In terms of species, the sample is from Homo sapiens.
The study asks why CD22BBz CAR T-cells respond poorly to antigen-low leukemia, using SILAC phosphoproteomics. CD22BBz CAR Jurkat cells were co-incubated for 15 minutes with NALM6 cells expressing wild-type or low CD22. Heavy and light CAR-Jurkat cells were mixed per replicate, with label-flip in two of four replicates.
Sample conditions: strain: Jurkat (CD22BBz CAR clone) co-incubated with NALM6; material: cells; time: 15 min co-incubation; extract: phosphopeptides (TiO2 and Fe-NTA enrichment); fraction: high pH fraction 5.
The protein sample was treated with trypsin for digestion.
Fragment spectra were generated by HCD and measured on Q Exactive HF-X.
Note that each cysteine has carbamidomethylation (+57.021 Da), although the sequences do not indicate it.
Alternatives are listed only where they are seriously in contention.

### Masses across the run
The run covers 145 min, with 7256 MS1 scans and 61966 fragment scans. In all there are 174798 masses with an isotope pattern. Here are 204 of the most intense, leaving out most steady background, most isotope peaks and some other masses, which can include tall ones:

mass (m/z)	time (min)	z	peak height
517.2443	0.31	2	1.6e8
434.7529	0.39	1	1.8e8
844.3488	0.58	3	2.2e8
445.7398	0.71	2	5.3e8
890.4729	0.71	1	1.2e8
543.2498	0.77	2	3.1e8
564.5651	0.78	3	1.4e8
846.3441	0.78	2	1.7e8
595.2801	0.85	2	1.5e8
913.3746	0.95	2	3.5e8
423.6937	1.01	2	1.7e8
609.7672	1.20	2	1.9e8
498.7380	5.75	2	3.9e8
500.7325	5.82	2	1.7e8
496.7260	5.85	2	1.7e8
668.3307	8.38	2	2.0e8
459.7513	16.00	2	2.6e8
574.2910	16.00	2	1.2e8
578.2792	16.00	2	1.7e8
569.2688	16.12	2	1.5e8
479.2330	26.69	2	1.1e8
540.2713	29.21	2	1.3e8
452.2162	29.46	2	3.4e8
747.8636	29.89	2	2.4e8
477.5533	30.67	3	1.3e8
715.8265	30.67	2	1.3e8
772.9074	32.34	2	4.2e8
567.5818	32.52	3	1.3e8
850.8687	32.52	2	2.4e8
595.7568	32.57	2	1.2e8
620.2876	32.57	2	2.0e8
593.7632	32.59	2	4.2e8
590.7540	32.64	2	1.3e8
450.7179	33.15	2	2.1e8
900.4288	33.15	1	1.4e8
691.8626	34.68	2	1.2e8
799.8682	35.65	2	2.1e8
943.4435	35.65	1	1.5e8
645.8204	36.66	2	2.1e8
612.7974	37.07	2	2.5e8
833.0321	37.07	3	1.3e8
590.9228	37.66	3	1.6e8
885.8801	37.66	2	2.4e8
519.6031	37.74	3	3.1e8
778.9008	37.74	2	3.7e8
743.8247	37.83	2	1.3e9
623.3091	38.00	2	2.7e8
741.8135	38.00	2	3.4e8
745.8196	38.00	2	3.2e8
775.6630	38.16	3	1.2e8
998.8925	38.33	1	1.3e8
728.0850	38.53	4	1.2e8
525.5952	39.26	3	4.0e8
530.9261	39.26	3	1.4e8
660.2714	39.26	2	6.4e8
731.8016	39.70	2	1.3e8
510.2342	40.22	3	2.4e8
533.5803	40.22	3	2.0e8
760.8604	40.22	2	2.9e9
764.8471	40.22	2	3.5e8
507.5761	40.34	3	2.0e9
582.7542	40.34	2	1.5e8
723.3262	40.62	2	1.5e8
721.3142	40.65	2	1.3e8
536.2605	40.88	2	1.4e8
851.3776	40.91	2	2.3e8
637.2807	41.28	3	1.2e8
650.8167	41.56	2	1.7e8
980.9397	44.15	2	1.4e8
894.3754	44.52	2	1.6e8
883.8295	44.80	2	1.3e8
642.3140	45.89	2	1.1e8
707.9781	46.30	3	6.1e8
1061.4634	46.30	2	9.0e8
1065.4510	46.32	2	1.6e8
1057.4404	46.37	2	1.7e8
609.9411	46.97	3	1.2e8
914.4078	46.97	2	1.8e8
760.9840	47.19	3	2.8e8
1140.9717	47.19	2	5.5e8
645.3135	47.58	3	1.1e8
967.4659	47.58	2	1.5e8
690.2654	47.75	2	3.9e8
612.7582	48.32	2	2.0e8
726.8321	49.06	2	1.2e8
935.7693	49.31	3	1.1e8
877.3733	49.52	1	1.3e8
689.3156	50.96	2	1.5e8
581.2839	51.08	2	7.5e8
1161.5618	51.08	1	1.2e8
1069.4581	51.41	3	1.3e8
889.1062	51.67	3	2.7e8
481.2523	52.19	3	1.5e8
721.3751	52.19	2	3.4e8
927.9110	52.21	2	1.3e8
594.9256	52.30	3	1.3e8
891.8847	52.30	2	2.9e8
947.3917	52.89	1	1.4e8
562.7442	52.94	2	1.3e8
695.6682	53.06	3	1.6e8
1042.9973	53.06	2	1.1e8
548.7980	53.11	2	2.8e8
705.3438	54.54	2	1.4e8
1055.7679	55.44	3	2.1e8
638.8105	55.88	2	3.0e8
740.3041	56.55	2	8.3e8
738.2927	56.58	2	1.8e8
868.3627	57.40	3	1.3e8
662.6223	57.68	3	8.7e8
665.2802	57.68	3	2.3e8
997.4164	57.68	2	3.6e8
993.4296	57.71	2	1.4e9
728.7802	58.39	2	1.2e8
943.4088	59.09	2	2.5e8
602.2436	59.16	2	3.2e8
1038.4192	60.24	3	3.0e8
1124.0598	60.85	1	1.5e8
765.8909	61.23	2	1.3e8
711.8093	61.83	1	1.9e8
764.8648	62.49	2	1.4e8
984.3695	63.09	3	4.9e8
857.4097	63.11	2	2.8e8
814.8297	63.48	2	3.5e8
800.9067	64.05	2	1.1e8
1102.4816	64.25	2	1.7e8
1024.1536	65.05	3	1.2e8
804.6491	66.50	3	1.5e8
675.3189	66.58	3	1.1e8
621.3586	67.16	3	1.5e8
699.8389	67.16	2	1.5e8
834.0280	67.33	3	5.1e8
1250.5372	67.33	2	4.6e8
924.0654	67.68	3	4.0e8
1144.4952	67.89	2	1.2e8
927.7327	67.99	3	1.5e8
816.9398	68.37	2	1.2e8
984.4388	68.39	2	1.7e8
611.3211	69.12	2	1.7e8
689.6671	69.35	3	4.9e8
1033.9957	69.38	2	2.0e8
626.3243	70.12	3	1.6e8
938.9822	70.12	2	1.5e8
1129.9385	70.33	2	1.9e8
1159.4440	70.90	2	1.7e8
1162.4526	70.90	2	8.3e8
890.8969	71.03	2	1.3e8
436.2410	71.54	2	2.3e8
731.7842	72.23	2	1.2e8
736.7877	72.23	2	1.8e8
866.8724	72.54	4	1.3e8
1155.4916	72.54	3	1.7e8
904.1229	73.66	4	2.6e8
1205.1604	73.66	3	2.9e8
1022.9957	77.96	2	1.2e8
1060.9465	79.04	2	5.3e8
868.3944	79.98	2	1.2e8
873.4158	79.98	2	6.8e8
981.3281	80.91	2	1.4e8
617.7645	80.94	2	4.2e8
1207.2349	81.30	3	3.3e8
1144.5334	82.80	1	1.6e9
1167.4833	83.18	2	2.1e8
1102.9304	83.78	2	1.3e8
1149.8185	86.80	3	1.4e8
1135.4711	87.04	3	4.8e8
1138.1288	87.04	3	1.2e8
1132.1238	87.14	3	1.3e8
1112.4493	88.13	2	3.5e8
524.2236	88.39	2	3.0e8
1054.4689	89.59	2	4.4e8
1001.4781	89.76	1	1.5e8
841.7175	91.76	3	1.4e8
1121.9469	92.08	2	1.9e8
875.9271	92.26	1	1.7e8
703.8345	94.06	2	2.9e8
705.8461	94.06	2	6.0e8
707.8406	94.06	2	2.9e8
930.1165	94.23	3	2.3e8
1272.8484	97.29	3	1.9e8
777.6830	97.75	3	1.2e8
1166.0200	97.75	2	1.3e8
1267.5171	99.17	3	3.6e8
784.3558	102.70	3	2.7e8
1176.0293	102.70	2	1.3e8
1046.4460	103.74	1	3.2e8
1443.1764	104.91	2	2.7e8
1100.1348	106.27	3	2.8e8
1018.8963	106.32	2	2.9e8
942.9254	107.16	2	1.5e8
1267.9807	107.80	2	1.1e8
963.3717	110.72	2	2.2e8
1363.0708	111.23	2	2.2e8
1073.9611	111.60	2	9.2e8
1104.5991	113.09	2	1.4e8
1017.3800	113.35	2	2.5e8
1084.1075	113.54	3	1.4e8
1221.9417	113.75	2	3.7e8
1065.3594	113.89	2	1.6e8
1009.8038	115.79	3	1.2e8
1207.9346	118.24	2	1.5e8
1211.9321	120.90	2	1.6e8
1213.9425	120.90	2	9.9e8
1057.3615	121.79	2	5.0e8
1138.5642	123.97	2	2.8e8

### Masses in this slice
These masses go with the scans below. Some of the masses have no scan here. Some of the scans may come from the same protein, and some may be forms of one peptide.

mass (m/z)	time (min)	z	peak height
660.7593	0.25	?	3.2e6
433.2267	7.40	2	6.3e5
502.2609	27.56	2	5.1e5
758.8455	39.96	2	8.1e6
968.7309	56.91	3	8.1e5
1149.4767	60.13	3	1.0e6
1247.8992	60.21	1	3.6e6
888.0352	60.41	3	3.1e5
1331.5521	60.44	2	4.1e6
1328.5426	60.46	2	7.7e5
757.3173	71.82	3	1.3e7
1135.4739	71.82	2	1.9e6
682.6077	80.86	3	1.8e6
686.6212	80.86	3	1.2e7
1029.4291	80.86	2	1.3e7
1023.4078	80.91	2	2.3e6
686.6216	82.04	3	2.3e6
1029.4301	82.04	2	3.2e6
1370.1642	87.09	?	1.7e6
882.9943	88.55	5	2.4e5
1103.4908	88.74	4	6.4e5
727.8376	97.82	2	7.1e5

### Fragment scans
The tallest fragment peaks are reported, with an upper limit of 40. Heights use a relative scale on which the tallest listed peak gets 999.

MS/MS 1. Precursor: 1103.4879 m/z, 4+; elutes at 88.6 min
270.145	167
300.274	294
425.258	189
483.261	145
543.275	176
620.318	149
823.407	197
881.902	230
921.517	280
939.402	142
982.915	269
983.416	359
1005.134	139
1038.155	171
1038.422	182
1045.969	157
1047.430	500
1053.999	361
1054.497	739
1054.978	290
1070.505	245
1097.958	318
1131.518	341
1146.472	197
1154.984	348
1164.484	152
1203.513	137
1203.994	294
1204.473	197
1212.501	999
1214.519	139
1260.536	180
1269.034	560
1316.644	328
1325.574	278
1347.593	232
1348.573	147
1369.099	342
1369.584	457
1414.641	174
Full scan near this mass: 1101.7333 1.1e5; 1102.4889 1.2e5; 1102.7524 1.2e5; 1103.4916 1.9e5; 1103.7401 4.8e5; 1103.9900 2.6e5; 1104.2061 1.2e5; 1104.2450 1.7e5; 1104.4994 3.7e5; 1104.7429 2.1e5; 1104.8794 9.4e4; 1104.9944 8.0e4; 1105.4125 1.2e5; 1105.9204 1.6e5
Proposed sequence: SSISSVLK[Label:2H(4)]DPDS[Phospho]NPYSLLDNTESDQTADTDASESHHSTNR[Label:13C(6)]
How sure: 45%
Alternatives: SS[Phospho]ISSVLK[Label:2H(4)]DPDSNPYSLLDNTESDQTADTDASESHHSTNR[Label:13C(6)], 15%; SSISS[Phospho]VLK[Label:2H(4)]DPDSNPYSLLDNTESDQTADTDASESHHSTNR[Label:13C(6)], 10%; S[Phospho]SISSVLK[Label:2H(4)]DPDSNPYSLLDNTESDQTADTDASESHHSTNR[Label:13C(6)], 10%
Source protein: RNA-binding protein FXR1 (FXR1, P51114), if the peptide is right
Identified fragments for the leading candidate: 270.145 = b3-H2O; 483.261 = y4; 543.275 = b6-H2O; 620.318 = y5; 921.517 = b9; 939.402 = y17(2+); 982.915 = y18(2+); 983.416 = y18(2+)+i; 1038.422 = y19-H2O(2+); 1047.430 = y19(2+); 1097.958 = y20(2+); 1131.518 = y10; 1146.472 = y21-NH3(2+); 1154.984 = y21(2+); 1203.994 = y22-NH3(2+); 1212.501 = y22(2+); 1260.536 = y23-NH3(2+); 1269.034 = y23(2+); 1316.644 = b13-H3PO4; 1325.574 = y24(2+); 1347.593 = y12; 1369.099 = y25(2+); 1414.641 = b13

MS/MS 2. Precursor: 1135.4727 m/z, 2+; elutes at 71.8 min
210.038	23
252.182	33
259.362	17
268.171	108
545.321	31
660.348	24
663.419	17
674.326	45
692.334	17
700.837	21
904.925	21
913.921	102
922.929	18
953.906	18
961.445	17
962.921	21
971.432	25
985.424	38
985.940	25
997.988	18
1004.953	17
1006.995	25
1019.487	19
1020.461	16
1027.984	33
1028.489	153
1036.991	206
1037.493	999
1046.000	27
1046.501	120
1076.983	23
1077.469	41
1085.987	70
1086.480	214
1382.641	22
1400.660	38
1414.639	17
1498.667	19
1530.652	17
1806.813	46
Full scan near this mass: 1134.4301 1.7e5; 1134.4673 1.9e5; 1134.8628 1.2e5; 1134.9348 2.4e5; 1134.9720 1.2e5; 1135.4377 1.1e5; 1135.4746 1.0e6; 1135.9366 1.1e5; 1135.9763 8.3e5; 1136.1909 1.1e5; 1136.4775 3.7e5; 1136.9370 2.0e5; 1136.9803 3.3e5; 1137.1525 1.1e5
Proposed sequence: K[Label:2H(4)]DELS[Phospho]DWS[Phospho]LAGEDDR[Label:13C(6)]DSR[Label:13C(6)]
How sure: 90%
Source protein: RNA-binding protein FXR1 (FXR1, P51114)
Identified fragments: 268.171 = y2; 545.321 = y4; 660.348 = y5; 674.326 = b6-H3PO4; 700.837 = y12-H3PO4(2+); 961.445 = y8; 962.921 = y16-H3PO4(2+); 1086.480 = precursor-H3PO4(2+); 1400.660 = y12-H3PO4

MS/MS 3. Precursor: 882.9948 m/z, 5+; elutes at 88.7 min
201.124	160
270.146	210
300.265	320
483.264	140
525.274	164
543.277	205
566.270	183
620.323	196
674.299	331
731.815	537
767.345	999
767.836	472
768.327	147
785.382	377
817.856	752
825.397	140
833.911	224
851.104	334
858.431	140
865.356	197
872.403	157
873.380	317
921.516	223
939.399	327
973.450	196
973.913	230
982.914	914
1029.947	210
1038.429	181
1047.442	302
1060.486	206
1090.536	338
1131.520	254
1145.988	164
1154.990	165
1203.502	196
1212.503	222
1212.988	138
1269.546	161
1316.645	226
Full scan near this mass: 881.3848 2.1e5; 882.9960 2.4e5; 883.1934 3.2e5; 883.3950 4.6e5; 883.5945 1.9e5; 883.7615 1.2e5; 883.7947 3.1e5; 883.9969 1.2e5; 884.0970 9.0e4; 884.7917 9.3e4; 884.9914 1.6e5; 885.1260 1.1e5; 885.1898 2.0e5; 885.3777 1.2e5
Proposed sequence: SSISSVLK[Label:2H(4)]DPDS[Phospho]NPYSLLDNTESDQTADTDASESHHSTNR[Label:13C(6)]
How sure: 40%
Alternatives: SSISSVLK[Label:2H(4)]DPDSNPYS[Phospho]LLDNTESDQTADTDASESHHSTNR[Label:13C(6)], 20%; SS[Phospho]ISSVLK[Label:2H(4)]DPDSNPYSLLDNTESDQTADTDASESHHSTNR[Label:13C(6)], 10%; SSISS[Phospho]VLK[Label:2H(4)]DPDSNPYSLLDNTESDQTADTDASESHHSTNR[Label:13C(6)], 5%
Source protein: RNA-binding protein FXR1 (FXR1, P51114), if the peptide is right
Identified fragments for the leading candidate: 201.124 = internal-SI; 270.146 = b3-H2O; 483.264 = y4; 543.277 = b6-H2O; 566.270 = y10(2+); 620.323 = y5; 674.299 = y12(2+); 731.815 = y13(2+); 767.345 = y14(2+); 817.856 = y15(2+); 872.403 = b16-H2O(2+); 873.380 = y16-NH3(2+); 921.516 = b9; 939.399 = y17(2+); 973.450 = y8; 973.913 = y18-H2O(2+); 982.914 = y18(2+); 1038.429 = y19-H2O(2+); 1047.442 = y19(2+); 1060.486 = y9; 1131.520 = y10; 1145.988 = y21-H2O(2+); 1154.990 = y21(2+); 1203.502 = y22-H2O(2+); 1212.503 = y22(2+); 1316.645 = b13-H3PO4

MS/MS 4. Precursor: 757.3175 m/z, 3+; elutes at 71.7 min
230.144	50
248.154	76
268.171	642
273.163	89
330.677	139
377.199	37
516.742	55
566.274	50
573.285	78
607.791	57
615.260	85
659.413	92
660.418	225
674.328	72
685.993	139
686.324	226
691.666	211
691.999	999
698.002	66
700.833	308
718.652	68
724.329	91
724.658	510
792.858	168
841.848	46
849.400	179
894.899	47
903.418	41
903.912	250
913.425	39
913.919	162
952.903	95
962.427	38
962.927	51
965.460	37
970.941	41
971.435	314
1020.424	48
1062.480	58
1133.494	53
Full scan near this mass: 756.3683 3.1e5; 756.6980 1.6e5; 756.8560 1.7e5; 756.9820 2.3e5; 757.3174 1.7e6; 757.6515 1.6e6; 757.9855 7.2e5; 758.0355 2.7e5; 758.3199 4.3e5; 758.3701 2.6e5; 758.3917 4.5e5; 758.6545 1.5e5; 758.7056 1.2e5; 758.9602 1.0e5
Proposed sequence: K[Label:2H(4)]DELS[Phospho]DWS[Phospho]LAGEDDR[Label:13C(6)]DSR[Label:13C(6)]
How sure: 99%
Source protein: RNA-binding protein FXR1 (FXR1, P51114)
Identified fragments: 230.144 = b2-H2O; 248.154 = b2; 268.171 = y2; 273.163 = y4(2+); 330.677 = y5(2+); 377.199 = b3; 516.742 = y9(2+); 573.285 = y10(2+); 607.791 = y11-H3PO4(2+); 674.328 = b6-H3PO4; 700.833 = y12-H3PO4(2+); 724.658 = precursor-H3PO4(3+); 841.848 = y14-H3PO4(2+); 952.903 = b16-H3PO4(2+); 1020.424 = y17-H3PO4(2+)

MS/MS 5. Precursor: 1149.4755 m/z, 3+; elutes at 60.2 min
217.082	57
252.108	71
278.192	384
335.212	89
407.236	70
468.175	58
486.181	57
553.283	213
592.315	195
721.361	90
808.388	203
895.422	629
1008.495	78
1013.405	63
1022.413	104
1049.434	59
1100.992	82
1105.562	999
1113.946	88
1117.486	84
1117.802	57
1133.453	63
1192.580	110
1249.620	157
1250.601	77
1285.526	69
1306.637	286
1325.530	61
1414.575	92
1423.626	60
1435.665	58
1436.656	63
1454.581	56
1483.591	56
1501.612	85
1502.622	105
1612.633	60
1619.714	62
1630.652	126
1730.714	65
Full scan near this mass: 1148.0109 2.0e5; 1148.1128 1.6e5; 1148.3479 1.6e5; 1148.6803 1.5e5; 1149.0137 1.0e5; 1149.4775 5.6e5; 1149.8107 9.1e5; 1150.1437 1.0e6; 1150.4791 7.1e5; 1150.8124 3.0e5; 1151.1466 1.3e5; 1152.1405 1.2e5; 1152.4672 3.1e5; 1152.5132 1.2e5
Proposed sequence: ESESALM[Oxidation]EDR[Label:13C(6)]DESEVS[Phospho]DEGGSPISSEGQEPR[Label:13C(6)]
How sure: 98%
Source protein: Cyclin-G-associated kinase (GAK, O14976)
Identified fragments: 217.082 = b2; 278.192 = y2; 407.236 = y3; 486.181 = b5-H2O; 553.283 = y10(2+); 592.315 = y5; 721.361 = y6; 808.388 = y7; 895.422 = y8; 1008.495 = y9; 1105.562 = y10; 1192.580 = y11; 1249.620 = y12; 1285.526 = b11; 1306.637 = y13; 1414.575 = b12; 1435.665 = y14; 1483.591 = b13-H2O; 1501.612 = b13; 1502.622 = b13+i; 1612.633 = b14-H2O; 1619.714 = y16-H3PO4; 1630.652 = b14

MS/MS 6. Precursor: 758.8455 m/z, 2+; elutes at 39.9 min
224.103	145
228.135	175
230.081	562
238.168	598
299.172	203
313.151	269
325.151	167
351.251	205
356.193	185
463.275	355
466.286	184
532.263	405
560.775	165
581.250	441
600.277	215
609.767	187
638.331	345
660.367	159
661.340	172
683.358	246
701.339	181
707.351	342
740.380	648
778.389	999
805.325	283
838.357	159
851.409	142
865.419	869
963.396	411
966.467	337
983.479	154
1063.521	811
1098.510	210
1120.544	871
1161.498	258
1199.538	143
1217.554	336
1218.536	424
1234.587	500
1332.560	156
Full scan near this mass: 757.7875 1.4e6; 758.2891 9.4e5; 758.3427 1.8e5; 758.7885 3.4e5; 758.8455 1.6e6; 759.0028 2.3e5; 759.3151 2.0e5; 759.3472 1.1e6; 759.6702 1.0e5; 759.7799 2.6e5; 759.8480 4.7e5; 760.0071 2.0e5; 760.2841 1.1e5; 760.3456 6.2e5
Proposed sequence: AINGPTSAS[Phospho]GDDISK[Label:2H(4)]
How sure: 99%
Source protein: RNA-binding protein FXR1 (FXR1, P51114)
Identified fragments: 228.135 = internal-IN; 238.168 = y2; 299.172 = b3; 351.251 = y3; 356.193 = b4; 466.286 = y4; 532.263 = y11-H3PO4(2+); 560.775 = y12-H3PO4(2+); 581.250 = y11(2+); 609.767 = y12(2+); 638.331 = y6; 707.351 = y7-H3PO4; 778.389 = y8-H3PO4; 805.325 = y7; 865.419 = y9-H3PO4; 963.396 = y9; 966.467 = y10-H3PO4; 1063.521 = y11-H3PO4; 1120.544 = y12-H3PO4; 1161.498 = y11; 1218.536 = y12; 1234.587 = y13-H3PO4; 1332.560 = y13

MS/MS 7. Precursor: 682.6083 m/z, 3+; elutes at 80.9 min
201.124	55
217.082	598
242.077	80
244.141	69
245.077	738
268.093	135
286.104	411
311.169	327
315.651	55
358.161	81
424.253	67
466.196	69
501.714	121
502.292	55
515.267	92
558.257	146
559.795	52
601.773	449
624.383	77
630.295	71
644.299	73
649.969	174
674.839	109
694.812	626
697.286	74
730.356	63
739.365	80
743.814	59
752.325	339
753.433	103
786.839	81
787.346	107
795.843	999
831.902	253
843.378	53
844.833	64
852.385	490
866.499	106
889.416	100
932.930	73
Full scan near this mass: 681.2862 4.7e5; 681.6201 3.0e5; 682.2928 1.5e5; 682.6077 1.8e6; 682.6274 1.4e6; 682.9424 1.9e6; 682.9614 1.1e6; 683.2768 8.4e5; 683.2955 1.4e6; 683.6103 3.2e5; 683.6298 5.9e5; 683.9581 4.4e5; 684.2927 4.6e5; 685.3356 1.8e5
Proposed sequence: DELSDWSLAGEDDRDS[Phospho]R
How sure: 99%
Source protein: RNA-binding protein FXR1 (FXR1, P51114)
Identified fragments: 201.124 = internal-LS; 217.082 = a2; 244.141 = y2-H3PO4; 245.077 = b2; 315.651 = y5-H3PO4(2+); 358.161 = b3; 466.196 = y8-H3PO4(2+); 501.714 = y9-H3PO4(2+); 515.267 = y4-H3PO4; 558.257 = y10-H3PO4(2+); 601.773 = y11-H3PO4(2+); 630.295 = y5-H3PO4; 694.812 = y12-H3PO4(2+); 743.814 = y12(2+); 752.325 = y13-H3PO4(2+); 786.839 = b14-NH3(2+); 787.346 = b14-NH3(2+)+i; 795.843 = y14-H3PO4(2+); 844.833 = y14(2+); 852.385 = y15-H3PO4(2+)

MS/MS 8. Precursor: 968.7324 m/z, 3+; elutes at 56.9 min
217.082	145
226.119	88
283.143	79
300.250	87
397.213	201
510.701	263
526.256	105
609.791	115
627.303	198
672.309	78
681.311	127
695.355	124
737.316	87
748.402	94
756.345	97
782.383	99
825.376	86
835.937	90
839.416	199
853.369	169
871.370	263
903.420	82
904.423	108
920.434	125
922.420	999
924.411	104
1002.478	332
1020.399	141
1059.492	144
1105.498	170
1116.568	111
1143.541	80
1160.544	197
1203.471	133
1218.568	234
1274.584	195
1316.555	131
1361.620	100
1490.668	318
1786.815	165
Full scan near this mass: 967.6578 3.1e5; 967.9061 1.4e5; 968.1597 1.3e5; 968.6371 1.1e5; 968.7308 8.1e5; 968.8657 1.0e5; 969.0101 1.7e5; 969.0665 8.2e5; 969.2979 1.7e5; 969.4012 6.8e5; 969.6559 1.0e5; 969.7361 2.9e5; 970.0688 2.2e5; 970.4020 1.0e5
Proposed sequence: R[Label:13C(6)]GPNYTSGYGTNSELS[Phospho]NPS[Phospho]ETESER[Label:13C(6)]
How sure: 99%
Source protein: RNA-binding protein FXR1 (FXR1, P51114)
Identified fragments: 217.082 = internal-SE; 397.213 = y3; 510.701 = y8(2+); 526.256 = y4; 627.303 = y5; 672.309 = b13-H2O(2+); 681.311 = b13(2+); 695.355 = b6; 737.316 = b14-NH3(2+); 756.345 = y6; 782.383 = b7; 825.376 = y7-H3PO4; 839.416 = b8; 922.420 = y8-H3PO4; 1002.478 = b9; 1020.399 = y8; 1059.492 = b10; 1160.544 = b11; 1203.471 = y10-H3PO4; 1274.584 = b12; 1316.555 = y11-H3PO4; 1361.620 = b13; 1490.668 = b14; 1786.815 = b17-H3PO4

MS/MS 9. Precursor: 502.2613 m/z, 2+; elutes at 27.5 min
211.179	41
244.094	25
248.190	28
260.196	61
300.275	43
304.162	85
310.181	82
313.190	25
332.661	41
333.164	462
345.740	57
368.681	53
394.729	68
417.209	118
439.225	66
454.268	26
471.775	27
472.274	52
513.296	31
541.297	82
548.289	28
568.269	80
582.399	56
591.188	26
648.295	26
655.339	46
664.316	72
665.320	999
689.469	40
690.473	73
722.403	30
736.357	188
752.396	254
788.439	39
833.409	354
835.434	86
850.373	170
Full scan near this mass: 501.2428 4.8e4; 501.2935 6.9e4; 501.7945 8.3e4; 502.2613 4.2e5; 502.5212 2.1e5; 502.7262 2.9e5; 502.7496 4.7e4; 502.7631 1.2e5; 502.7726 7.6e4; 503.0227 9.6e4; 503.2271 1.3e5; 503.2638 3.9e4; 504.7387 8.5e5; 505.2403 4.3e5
Proposed sequence: GIPAPEEER[Label:13C(6)]
How sure: 99%
Source protein: Activator of 90 kDa heat shock protein ATPase homolog 1 (AHSA1, O95433)
Identified fragments: 310.181 = y2; 333.164 = y5(2+); 368.681 = y6(2+); 417.209 = y7(2+); 439.225 = y3; 568.269 = y4; 648.295 = y5-NH3; 665.320 = y5; 736.357 = y6; 833.409 = y7

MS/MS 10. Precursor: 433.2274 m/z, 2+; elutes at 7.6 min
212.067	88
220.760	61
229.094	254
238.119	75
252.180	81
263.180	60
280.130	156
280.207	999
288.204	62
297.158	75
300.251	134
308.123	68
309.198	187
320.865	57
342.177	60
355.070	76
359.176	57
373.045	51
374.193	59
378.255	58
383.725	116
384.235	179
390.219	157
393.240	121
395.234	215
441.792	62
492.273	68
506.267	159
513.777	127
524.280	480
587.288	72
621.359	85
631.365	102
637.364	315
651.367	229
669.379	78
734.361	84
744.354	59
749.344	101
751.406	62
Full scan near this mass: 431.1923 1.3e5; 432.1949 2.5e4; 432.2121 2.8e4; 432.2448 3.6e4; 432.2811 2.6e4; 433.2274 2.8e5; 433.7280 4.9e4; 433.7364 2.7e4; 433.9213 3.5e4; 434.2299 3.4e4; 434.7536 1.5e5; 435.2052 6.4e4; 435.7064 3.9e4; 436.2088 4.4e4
Proposed sequence: NNIEDVR[Label:13C(6)]
How sure: 99%
Source protein: Cyclin-G-associated kinase (GAK, O14976)
Identified fragments: 212.067 = b2-NH3; 229.094 = b2; 263.180 = y2-NH3; 280.207 = y2; 342.177 = b3; 395.234 = y3; 506.267 = y4-H2O; 524.280 = y4; 637.364 = y5; 751.406 = y6

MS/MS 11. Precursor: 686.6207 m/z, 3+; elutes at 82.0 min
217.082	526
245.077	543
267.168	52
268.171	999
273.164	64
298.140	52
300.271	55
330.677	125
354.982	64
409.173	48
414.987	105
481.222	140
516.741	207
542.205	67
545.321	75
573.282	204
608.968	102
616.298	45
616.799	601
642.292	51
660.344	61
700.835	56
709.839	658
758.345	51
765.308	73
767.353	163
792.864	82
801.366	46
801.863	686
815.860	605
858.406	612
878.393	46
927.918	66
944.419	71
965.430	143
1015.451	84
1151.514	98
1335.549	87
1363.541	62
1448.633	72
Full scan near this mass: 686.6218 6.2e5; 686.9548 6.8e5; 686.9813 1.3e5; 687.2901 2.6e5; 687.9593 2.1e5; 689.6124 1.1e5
Against scan 4, the neutral mass is about 212.09 Da lighter. Shared peaks include scan 4's y2, y4(2+), y5(2+), y9(2+) and y10(2+).
Proposed sequence: DELS[Phospho]DWSLAGEDDR[Label:13C(6)]DSR[Label:13C(6)]
How sure: 99%
Source protein: RNA-binding protein FXR1 (FXR1, P51114)
Identified fragments: 217.082 = a2; 245.077 = b2; 268.171 = y2; 273.164 = y4(2+); 330.677 = y5(2+); 481.222 = y8(2+); 516.741 = y9(2+); 542.205 = b5-H3PO4; 545.321 = y4; 573.282 = y10(2+); 616.799 = y11(2+); 660.344 = y5; 700.835 = y12-H2O(2+); 709.839 = y12(2+); 758.345 = y6-NH3; 767.353 = y13(2+); 801.863 = y14-H3PO4(2+); 858.406 = y15-H3PO4(2+); 944.419 = y8-NH3; 1015.451 = y9-NH3

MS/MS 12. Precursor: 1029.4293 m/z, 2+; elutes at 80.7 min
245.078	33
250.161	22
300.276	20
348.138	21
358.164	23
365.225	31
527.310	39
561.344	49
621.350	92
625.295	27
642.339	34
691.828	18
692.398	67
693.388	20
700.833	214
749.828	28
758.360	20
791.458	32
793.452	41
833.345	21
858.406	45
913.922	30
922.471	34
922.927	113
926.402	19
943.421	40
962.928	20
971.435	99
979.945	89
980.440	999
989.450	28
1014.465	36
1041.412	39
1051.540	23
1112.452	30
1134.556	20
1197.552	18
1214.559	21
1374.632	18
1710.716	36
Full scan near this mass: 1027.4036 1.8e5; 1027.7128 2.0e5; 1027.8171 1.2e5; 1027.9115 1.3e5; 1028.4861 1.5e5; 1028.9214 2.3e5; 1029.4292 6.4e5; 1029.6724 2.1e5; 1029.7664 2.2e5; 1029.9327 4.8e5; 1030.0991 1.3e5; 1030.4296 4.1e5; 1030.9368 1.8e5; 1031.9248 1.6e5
Relative to scan 7, the neutral mass is about 12.04 Da heavier. The peaks in common include scan 7's b2 and b3. Shifted by that mass, divided by the ion's charge: scan 7's y12(2+) to 749.828.
Proposed sequence: DELSDWSLAGEDDR[Label:13C(6)]DS[Phospho]R[Label:13C(6)]
How sure: 99%
Source protein: RNA-binding protein FXR1 (FXR1, P51114)
Identified fragments: 245.078 = b2; 250.161 = y2-H3PO4; 348.138 = y2; 358.164 = b3; 527.310 = y4-H3PO4; 625.295 = y4; 642.339 = y5-H3PO4; 700.833 = y12-H3PO4(2+); 749.828 = y12(2+); 758.360 = y13-H3PO4(2+); 833.345 = b7; 858.406 = y15-H3PO4(2+); 922.927 = y16-H3PO4(2+); 943.421 = y8-H3PO4; 962.928 = y16-H2O(2+); 980.440 = precursor-H3PO4(2+); 1014.465 = y9-H3PO4; 1041.412 = y8; 1112.452 = y9; 1214.559 = y11-H3PO4; 1710.716 = b15

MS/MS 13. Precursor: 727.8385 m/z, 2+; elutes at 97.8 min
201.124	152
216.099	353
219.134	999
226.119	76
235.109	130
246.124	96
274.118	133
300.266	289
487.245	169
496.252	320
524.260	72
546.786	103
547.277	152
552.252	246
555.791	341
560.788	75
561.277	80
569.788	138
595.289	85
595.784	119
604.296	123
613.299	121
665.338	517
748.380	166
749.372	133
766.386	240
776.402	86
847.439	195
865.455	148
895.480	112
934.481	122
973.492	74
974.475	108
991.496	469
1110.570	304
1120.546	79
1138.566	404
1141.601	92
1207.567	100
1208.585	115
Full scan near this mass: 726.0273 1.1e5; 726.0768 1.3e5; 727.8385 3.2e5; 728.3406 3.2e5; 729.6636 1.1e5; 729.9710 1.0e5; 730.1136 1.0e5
Proposed sequence: NTAQHLTVS[Phospho]GFSL
How sure: 99%
Source protein: Serine/threonine-protein kinase greatwall (MASTL, Q96GX5)
Identified fragments: 201.124 = y2-H2O; 216.099 = b2; 219.134 = y2; 235.109 = internal-FS; 496.252 = b10-H3PO4(2+); 524.260 = a5; 552.252 = b5; 569.788 = b11-H3PO4(2+); 613.299 = b12-H3PO4(2+); 665.338 = b6; 748.380 = b7-H2O; 766.386 = b7; 847.439 = b8-H2O; 865.455 = b8; 934.481 = b9-H3PO4; 991.496 = b10-H3PO4; 1138.566 = b11-H3PO4; 1141.601 = y11-H3PO4

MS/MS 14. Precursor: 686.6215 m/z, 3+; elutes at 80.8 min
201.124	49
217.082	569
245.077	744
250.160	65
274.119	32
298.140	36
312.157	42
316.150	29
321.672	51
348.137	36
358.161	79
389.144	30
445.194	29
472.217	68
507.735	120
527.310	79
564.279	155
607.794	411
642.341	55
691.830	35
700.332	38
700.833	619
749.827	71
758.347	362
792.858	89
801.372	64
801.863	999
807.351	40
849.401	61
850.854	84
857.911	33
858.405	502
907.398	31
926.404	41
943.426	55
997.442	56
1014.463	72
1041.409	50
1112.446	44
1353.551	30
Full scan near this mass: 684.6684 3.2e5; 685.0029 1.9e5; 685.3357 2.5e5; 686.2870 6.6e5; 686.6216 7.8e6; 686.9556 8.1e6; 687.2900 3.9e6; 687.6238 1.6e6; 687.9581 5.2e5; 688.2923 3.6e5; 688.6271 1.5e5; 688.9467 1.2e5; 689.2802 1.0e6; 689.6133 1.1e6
Same neutral mass as scan 12, at another charge and at about the same time. Shared peaks include that scan's b2, b3, y2, y8, y9 and y12(2+).
Proposed sequence: DELSDWSLAGEDDR[Label:13C(6)]DS[Phospho]R[Label:13C(6)]
How sure: 99%
Source protein: RNA-binding protein FXR1 (FXR1, P51114)
Identified fragments: 201.124 = internal-LS; 217.082 = a2; 245.077 = b2; 250.160 = y2-H3PO4; 274.119 = internal-WS; 298.140 = internal-LSD-H2O; 316.150 = internal-LSD; 321.672 = y5-H3PO4(2+); 348.137 = y2; 358.161 = b3; 389.144 = internal-SDW; 445.194 = b4; 472.217 = y8-H3PO4(2+); 507.735 = y9-H3PO4(2+); 527.310 = y4-H3PO4; 564.279 = y10-H3PO4(2+); 607.794 = y11-H3PO4(2+); 642.341 = y5-H3PO4; 700.833 = y12-H3PO4(2+); 749.827 = y12(2+); 758.347 = y13-H3PO4(2+); 801.863 = y14-H3PO4(2+); 807.351 = y13(2+); 850.854 = y14(2+); 858.405 = y15-H3PO4(2+); 907.398 = y15(2+); 943.426 = y8-H3PO4; 1014.463 = y9-H3PO4; 1041.409 = y8; 1112.446 = y9

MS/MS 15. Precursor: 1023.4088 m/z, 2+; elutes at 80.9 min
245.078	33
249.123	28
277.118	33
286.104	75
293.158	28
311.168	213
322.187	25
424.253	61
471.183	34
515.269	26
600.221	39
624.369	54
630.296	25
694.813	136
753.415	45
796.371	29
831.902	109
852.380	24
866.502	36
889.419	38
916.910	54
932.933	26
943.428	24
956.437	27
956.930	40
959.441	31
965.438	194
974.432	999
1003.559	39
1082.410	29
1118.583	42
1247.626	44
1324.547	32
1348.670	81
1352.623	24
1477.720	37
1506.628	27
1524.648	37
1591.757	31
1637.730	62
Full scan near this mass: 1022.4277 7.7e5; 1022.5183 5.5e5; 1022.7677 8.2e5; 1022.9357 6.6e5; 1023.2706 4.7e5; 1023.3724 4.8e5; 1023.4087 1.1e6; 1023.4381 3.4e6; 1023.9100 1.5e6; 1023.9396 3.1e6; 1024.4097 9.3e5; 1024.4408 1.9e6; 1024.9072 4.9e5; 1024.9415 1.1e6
Proposed sequence: DELSDWSLAGEDDRDS[Phospho]R
How sure: 90%
Source protein: RNA-binding protein FXR1 (FXR1, P51114)
Identified fragments: 245.078 = b2; 515.269 = y4-H3PO4; 630.296 = y5-H3PO4; 694.813 = y12-H3PO4(2+); 852.380 = y15-H3PO4(2+); 916.910 = y16-H3PO4(2+); 974.432 = precursor-H3PO4(2+); 1082.410 = y9-H2O

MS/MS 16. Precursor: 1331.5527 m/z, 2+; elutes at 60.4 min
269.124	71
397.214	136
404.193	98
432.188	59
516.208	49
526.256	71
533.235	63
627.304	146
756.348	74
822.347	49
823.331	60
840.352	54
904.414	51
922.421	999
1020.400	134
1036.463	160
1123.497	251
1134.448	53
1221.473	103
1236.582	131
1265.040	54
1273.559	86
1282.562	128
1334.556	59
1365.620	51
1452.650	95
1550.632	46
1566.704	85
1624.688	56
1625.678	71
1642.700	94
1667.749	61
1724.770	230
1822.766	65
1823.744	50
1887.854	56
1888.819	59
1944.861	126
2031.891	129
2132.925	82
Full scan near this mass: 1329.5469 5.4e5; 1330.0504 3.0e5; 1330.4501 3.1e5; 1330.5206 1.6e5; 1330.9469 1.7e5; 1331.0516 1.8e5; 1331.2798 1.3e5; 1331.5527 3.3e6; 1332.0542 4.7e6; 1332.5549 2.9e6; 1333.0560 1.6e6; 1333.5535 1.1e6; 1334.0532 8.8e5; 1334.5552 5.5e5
Compared with scan 8, the neutral mass is about 242.08 Da lighter. Shared peaks include scan 8's y3, y4, y5, y6 and y8.
Proposed sequence: GPNYTSGYGTNSELSNPS[Phospho]ETESER[Label:13C(6)]
How sure: 99%
Source protein: RNA-binding protein FXR1 (FXR1, P51114)
Identified fragments: 269.124 = b3; 397.214 = y3; 404.193 = a4; 432.188 = b4; 516.208 = b5-NH3; 526.256 = y4; 533.235 = b5; 627.304 = y5; 756.348 = y6; 822.347 = b8-H2O; 823.331 = b8-NH3; 840.352 = b8; 922.421 = y8-H3PO4; 1020.400 = y8; 1036.463 = y9-H3PO4; 1123.497 = y10-H3PO4; 1134.448 = y9; 1221.473 = y10; 1236.582 = y11-H3PO4; 1282.562 = precursor-H3PO4(2+); 1334.556 = y11; 1365.620 = y12-H3PO4; 1452.650 = y13-H3PO4; 1550.632 = y13; 1566.704 = y14-H3PO4; 1624.688 = b16-H2O; 1625.678 = b16-NH3; 1642.700 = b16; 1667.749 = y15-H3PO4; 1724.770 = y16-H3PO4; 1944.861 = y18-H3PO4; 2031.891 = y19-H3PO4; 2132.925 = y20-H3PO4

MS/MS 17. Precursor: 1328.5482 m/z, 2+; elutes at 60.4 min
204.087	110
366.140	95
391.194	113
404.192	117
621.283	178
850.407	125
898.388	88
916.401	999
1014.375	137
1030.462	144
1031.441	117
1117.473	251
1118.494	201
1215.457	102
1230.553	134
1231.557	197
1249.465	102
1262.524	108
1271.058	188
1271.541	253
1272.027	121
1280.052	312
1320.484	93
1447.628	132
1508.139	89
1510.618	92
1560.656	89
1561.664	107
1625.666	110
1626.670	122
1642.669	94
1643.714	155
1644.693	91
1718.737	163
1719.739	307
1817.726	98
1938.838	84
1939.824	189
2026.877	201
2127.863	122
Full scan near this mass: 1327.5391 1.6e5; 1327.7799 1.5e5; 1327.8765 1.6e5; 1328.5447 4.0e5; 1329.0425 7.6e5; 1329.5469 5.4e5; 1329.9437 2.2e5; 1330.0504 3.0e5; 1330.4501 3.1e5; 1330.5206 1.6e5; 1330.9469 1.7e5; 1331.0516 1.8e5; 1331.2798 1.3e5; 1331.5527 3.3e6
Against scan 16, the neutral mass is about 6.01 Da lighter. Moved by the same mass: scan 16's y3 to 391.194, y5 to 621.283, y8 to 1014.375, y10 to 1215.457.
Proposed sequence: GPNYTSGYGTNSELSNPS[Phospho]ETESER
How sure: 85%
Source protein: RNA-binding protein FXR1 (FXR1, P51114)
Identified fragments: 391.194 = y3; 621.283 = y5; 916.401 = y8-H3PO4; 1014.375 = y8; 1117.473 = y10-H3PO4; 1215.457 = y10; 1230.553 = y11-H3PO4; 1231.557 = y11-H3PO4+i; 1560.656 = y14-H3PO4; 1561.664 = y14-H3PO4+i; 1625.666 = b16-NH3; 1626.670 = b16-NH3+i; 1718.737 = y16-H3PO4; 1719.739 = y16-H3PO4+i; 1938.838 = y18-H3PO4

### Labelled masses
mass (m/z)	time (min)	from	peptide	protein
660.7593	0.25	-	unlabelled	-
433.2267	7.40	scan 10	NNIEDVR[Label:13C(6)]	GAK
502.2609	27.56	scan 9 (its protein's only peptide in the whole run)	GIPAPEEER[Label:13C(6)]	AHSA1 (rests on one peptide)
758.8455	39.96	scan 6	AINGPTSAS[Phospho]GDDISK[Label:2H(4)]	FXR1
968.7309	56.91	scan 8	R[Label:13C(6)]GPNYTSGYGTNSELS[Phospho]NPS[Phospho]ETESER[Label:13C(6)]	FXR1
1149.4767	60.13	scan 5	ESESALM[Oxidation]EDR[Label:13C(6)]DESEVS[Phospho]DEGGSPISSEGQEPR[Label:13C(6)]	GAK
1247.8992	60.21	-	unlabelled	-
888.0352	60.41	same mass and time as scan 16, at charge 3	GPNYTSGYGTNSELSNPS[Phospho]ETESER[Label:13C(6)]	FXR1
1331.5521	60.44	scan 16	GPNYTSGYGTNSELSNPS[Phospho]ETESER[Label:13C(6)]	FXR1
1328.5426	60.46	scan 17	GPNYTSGYGTNSELSNPS[Phospho]ETESER	FXR1
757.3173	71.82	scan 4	K[Label:2H(4)]DELS[Phospho]DWS[Phospho]LAGEDDR[Label:13C(6)]DSR[Label:13C(6)]	FXR1
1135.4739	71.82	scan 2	K[Label:2H(4)]DELS[Phospho]DWS[Phospho]LAGEDDR[Label:13C(6)]DSR[Label:13C(6)]	FXR1
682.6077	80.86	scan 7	DELSDWSLAGEDDRDS[Phospho]R	FXR1
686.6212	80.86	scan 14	DELSDWSLAGEDDR[Label:13C(6)]DS[Phospho]R[Label:13C(6)]	FXR1
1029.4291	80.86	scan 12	DELSDWSLAGEDDR[Label:13C(6)]DS[Phospho]R[Label:13C(6)]	FXR1
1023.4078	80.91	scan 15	DELSDWSLAGEDDRDS[Phospho]R	FXR1
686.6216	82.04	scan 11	DELS[Phospho]DWSLAGEDDR[Label:13C(6)]DSR[Label:13C(6)]	FXR1
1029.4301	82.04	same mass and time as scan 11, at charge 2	DELS[Phospho]DWSLAGEDDR[Label:13C(6)]DSR[Label:13C(6)]	FXR1
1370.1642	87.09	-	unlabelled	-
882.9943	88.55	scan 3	SSISSVLK[Label:2H(4)]DPDS[Phospho]NPYSLLDNTESDQTADTDASESHHSTNR[Label:13C(6)] (only a guess)	FXR1, if the peptide is right
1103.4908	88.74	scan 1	SSISSVLK[Label:2H(4)]DPDS[Phospho]NPYSLLDNTESDQTADTDASESHHSTNR[Label:13C(6)] (only a guess)	FXR1, if the peptide is right
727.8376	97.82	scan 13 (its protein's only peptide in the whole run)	NTAQHLTVS[Phospho]GFSL	MASTL (rests on one peptide)

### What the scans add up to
- Scans 2, 4, 6, 7, 8, 11, 12, 14, 15, 16 and 17: 5 peptides of RNA-binding protein FXR1 (FXR1, P51114). These scans cover residues 391-433 and 579-593 of its 621 residues. Scans 1 and 3 may belong here too.
- Scans 5 and 10: 2 peptides of Cyclin-G-associated kinase (GAK, O14976). These scans cover residues 433-439 and 814-844 of its 1311 residues.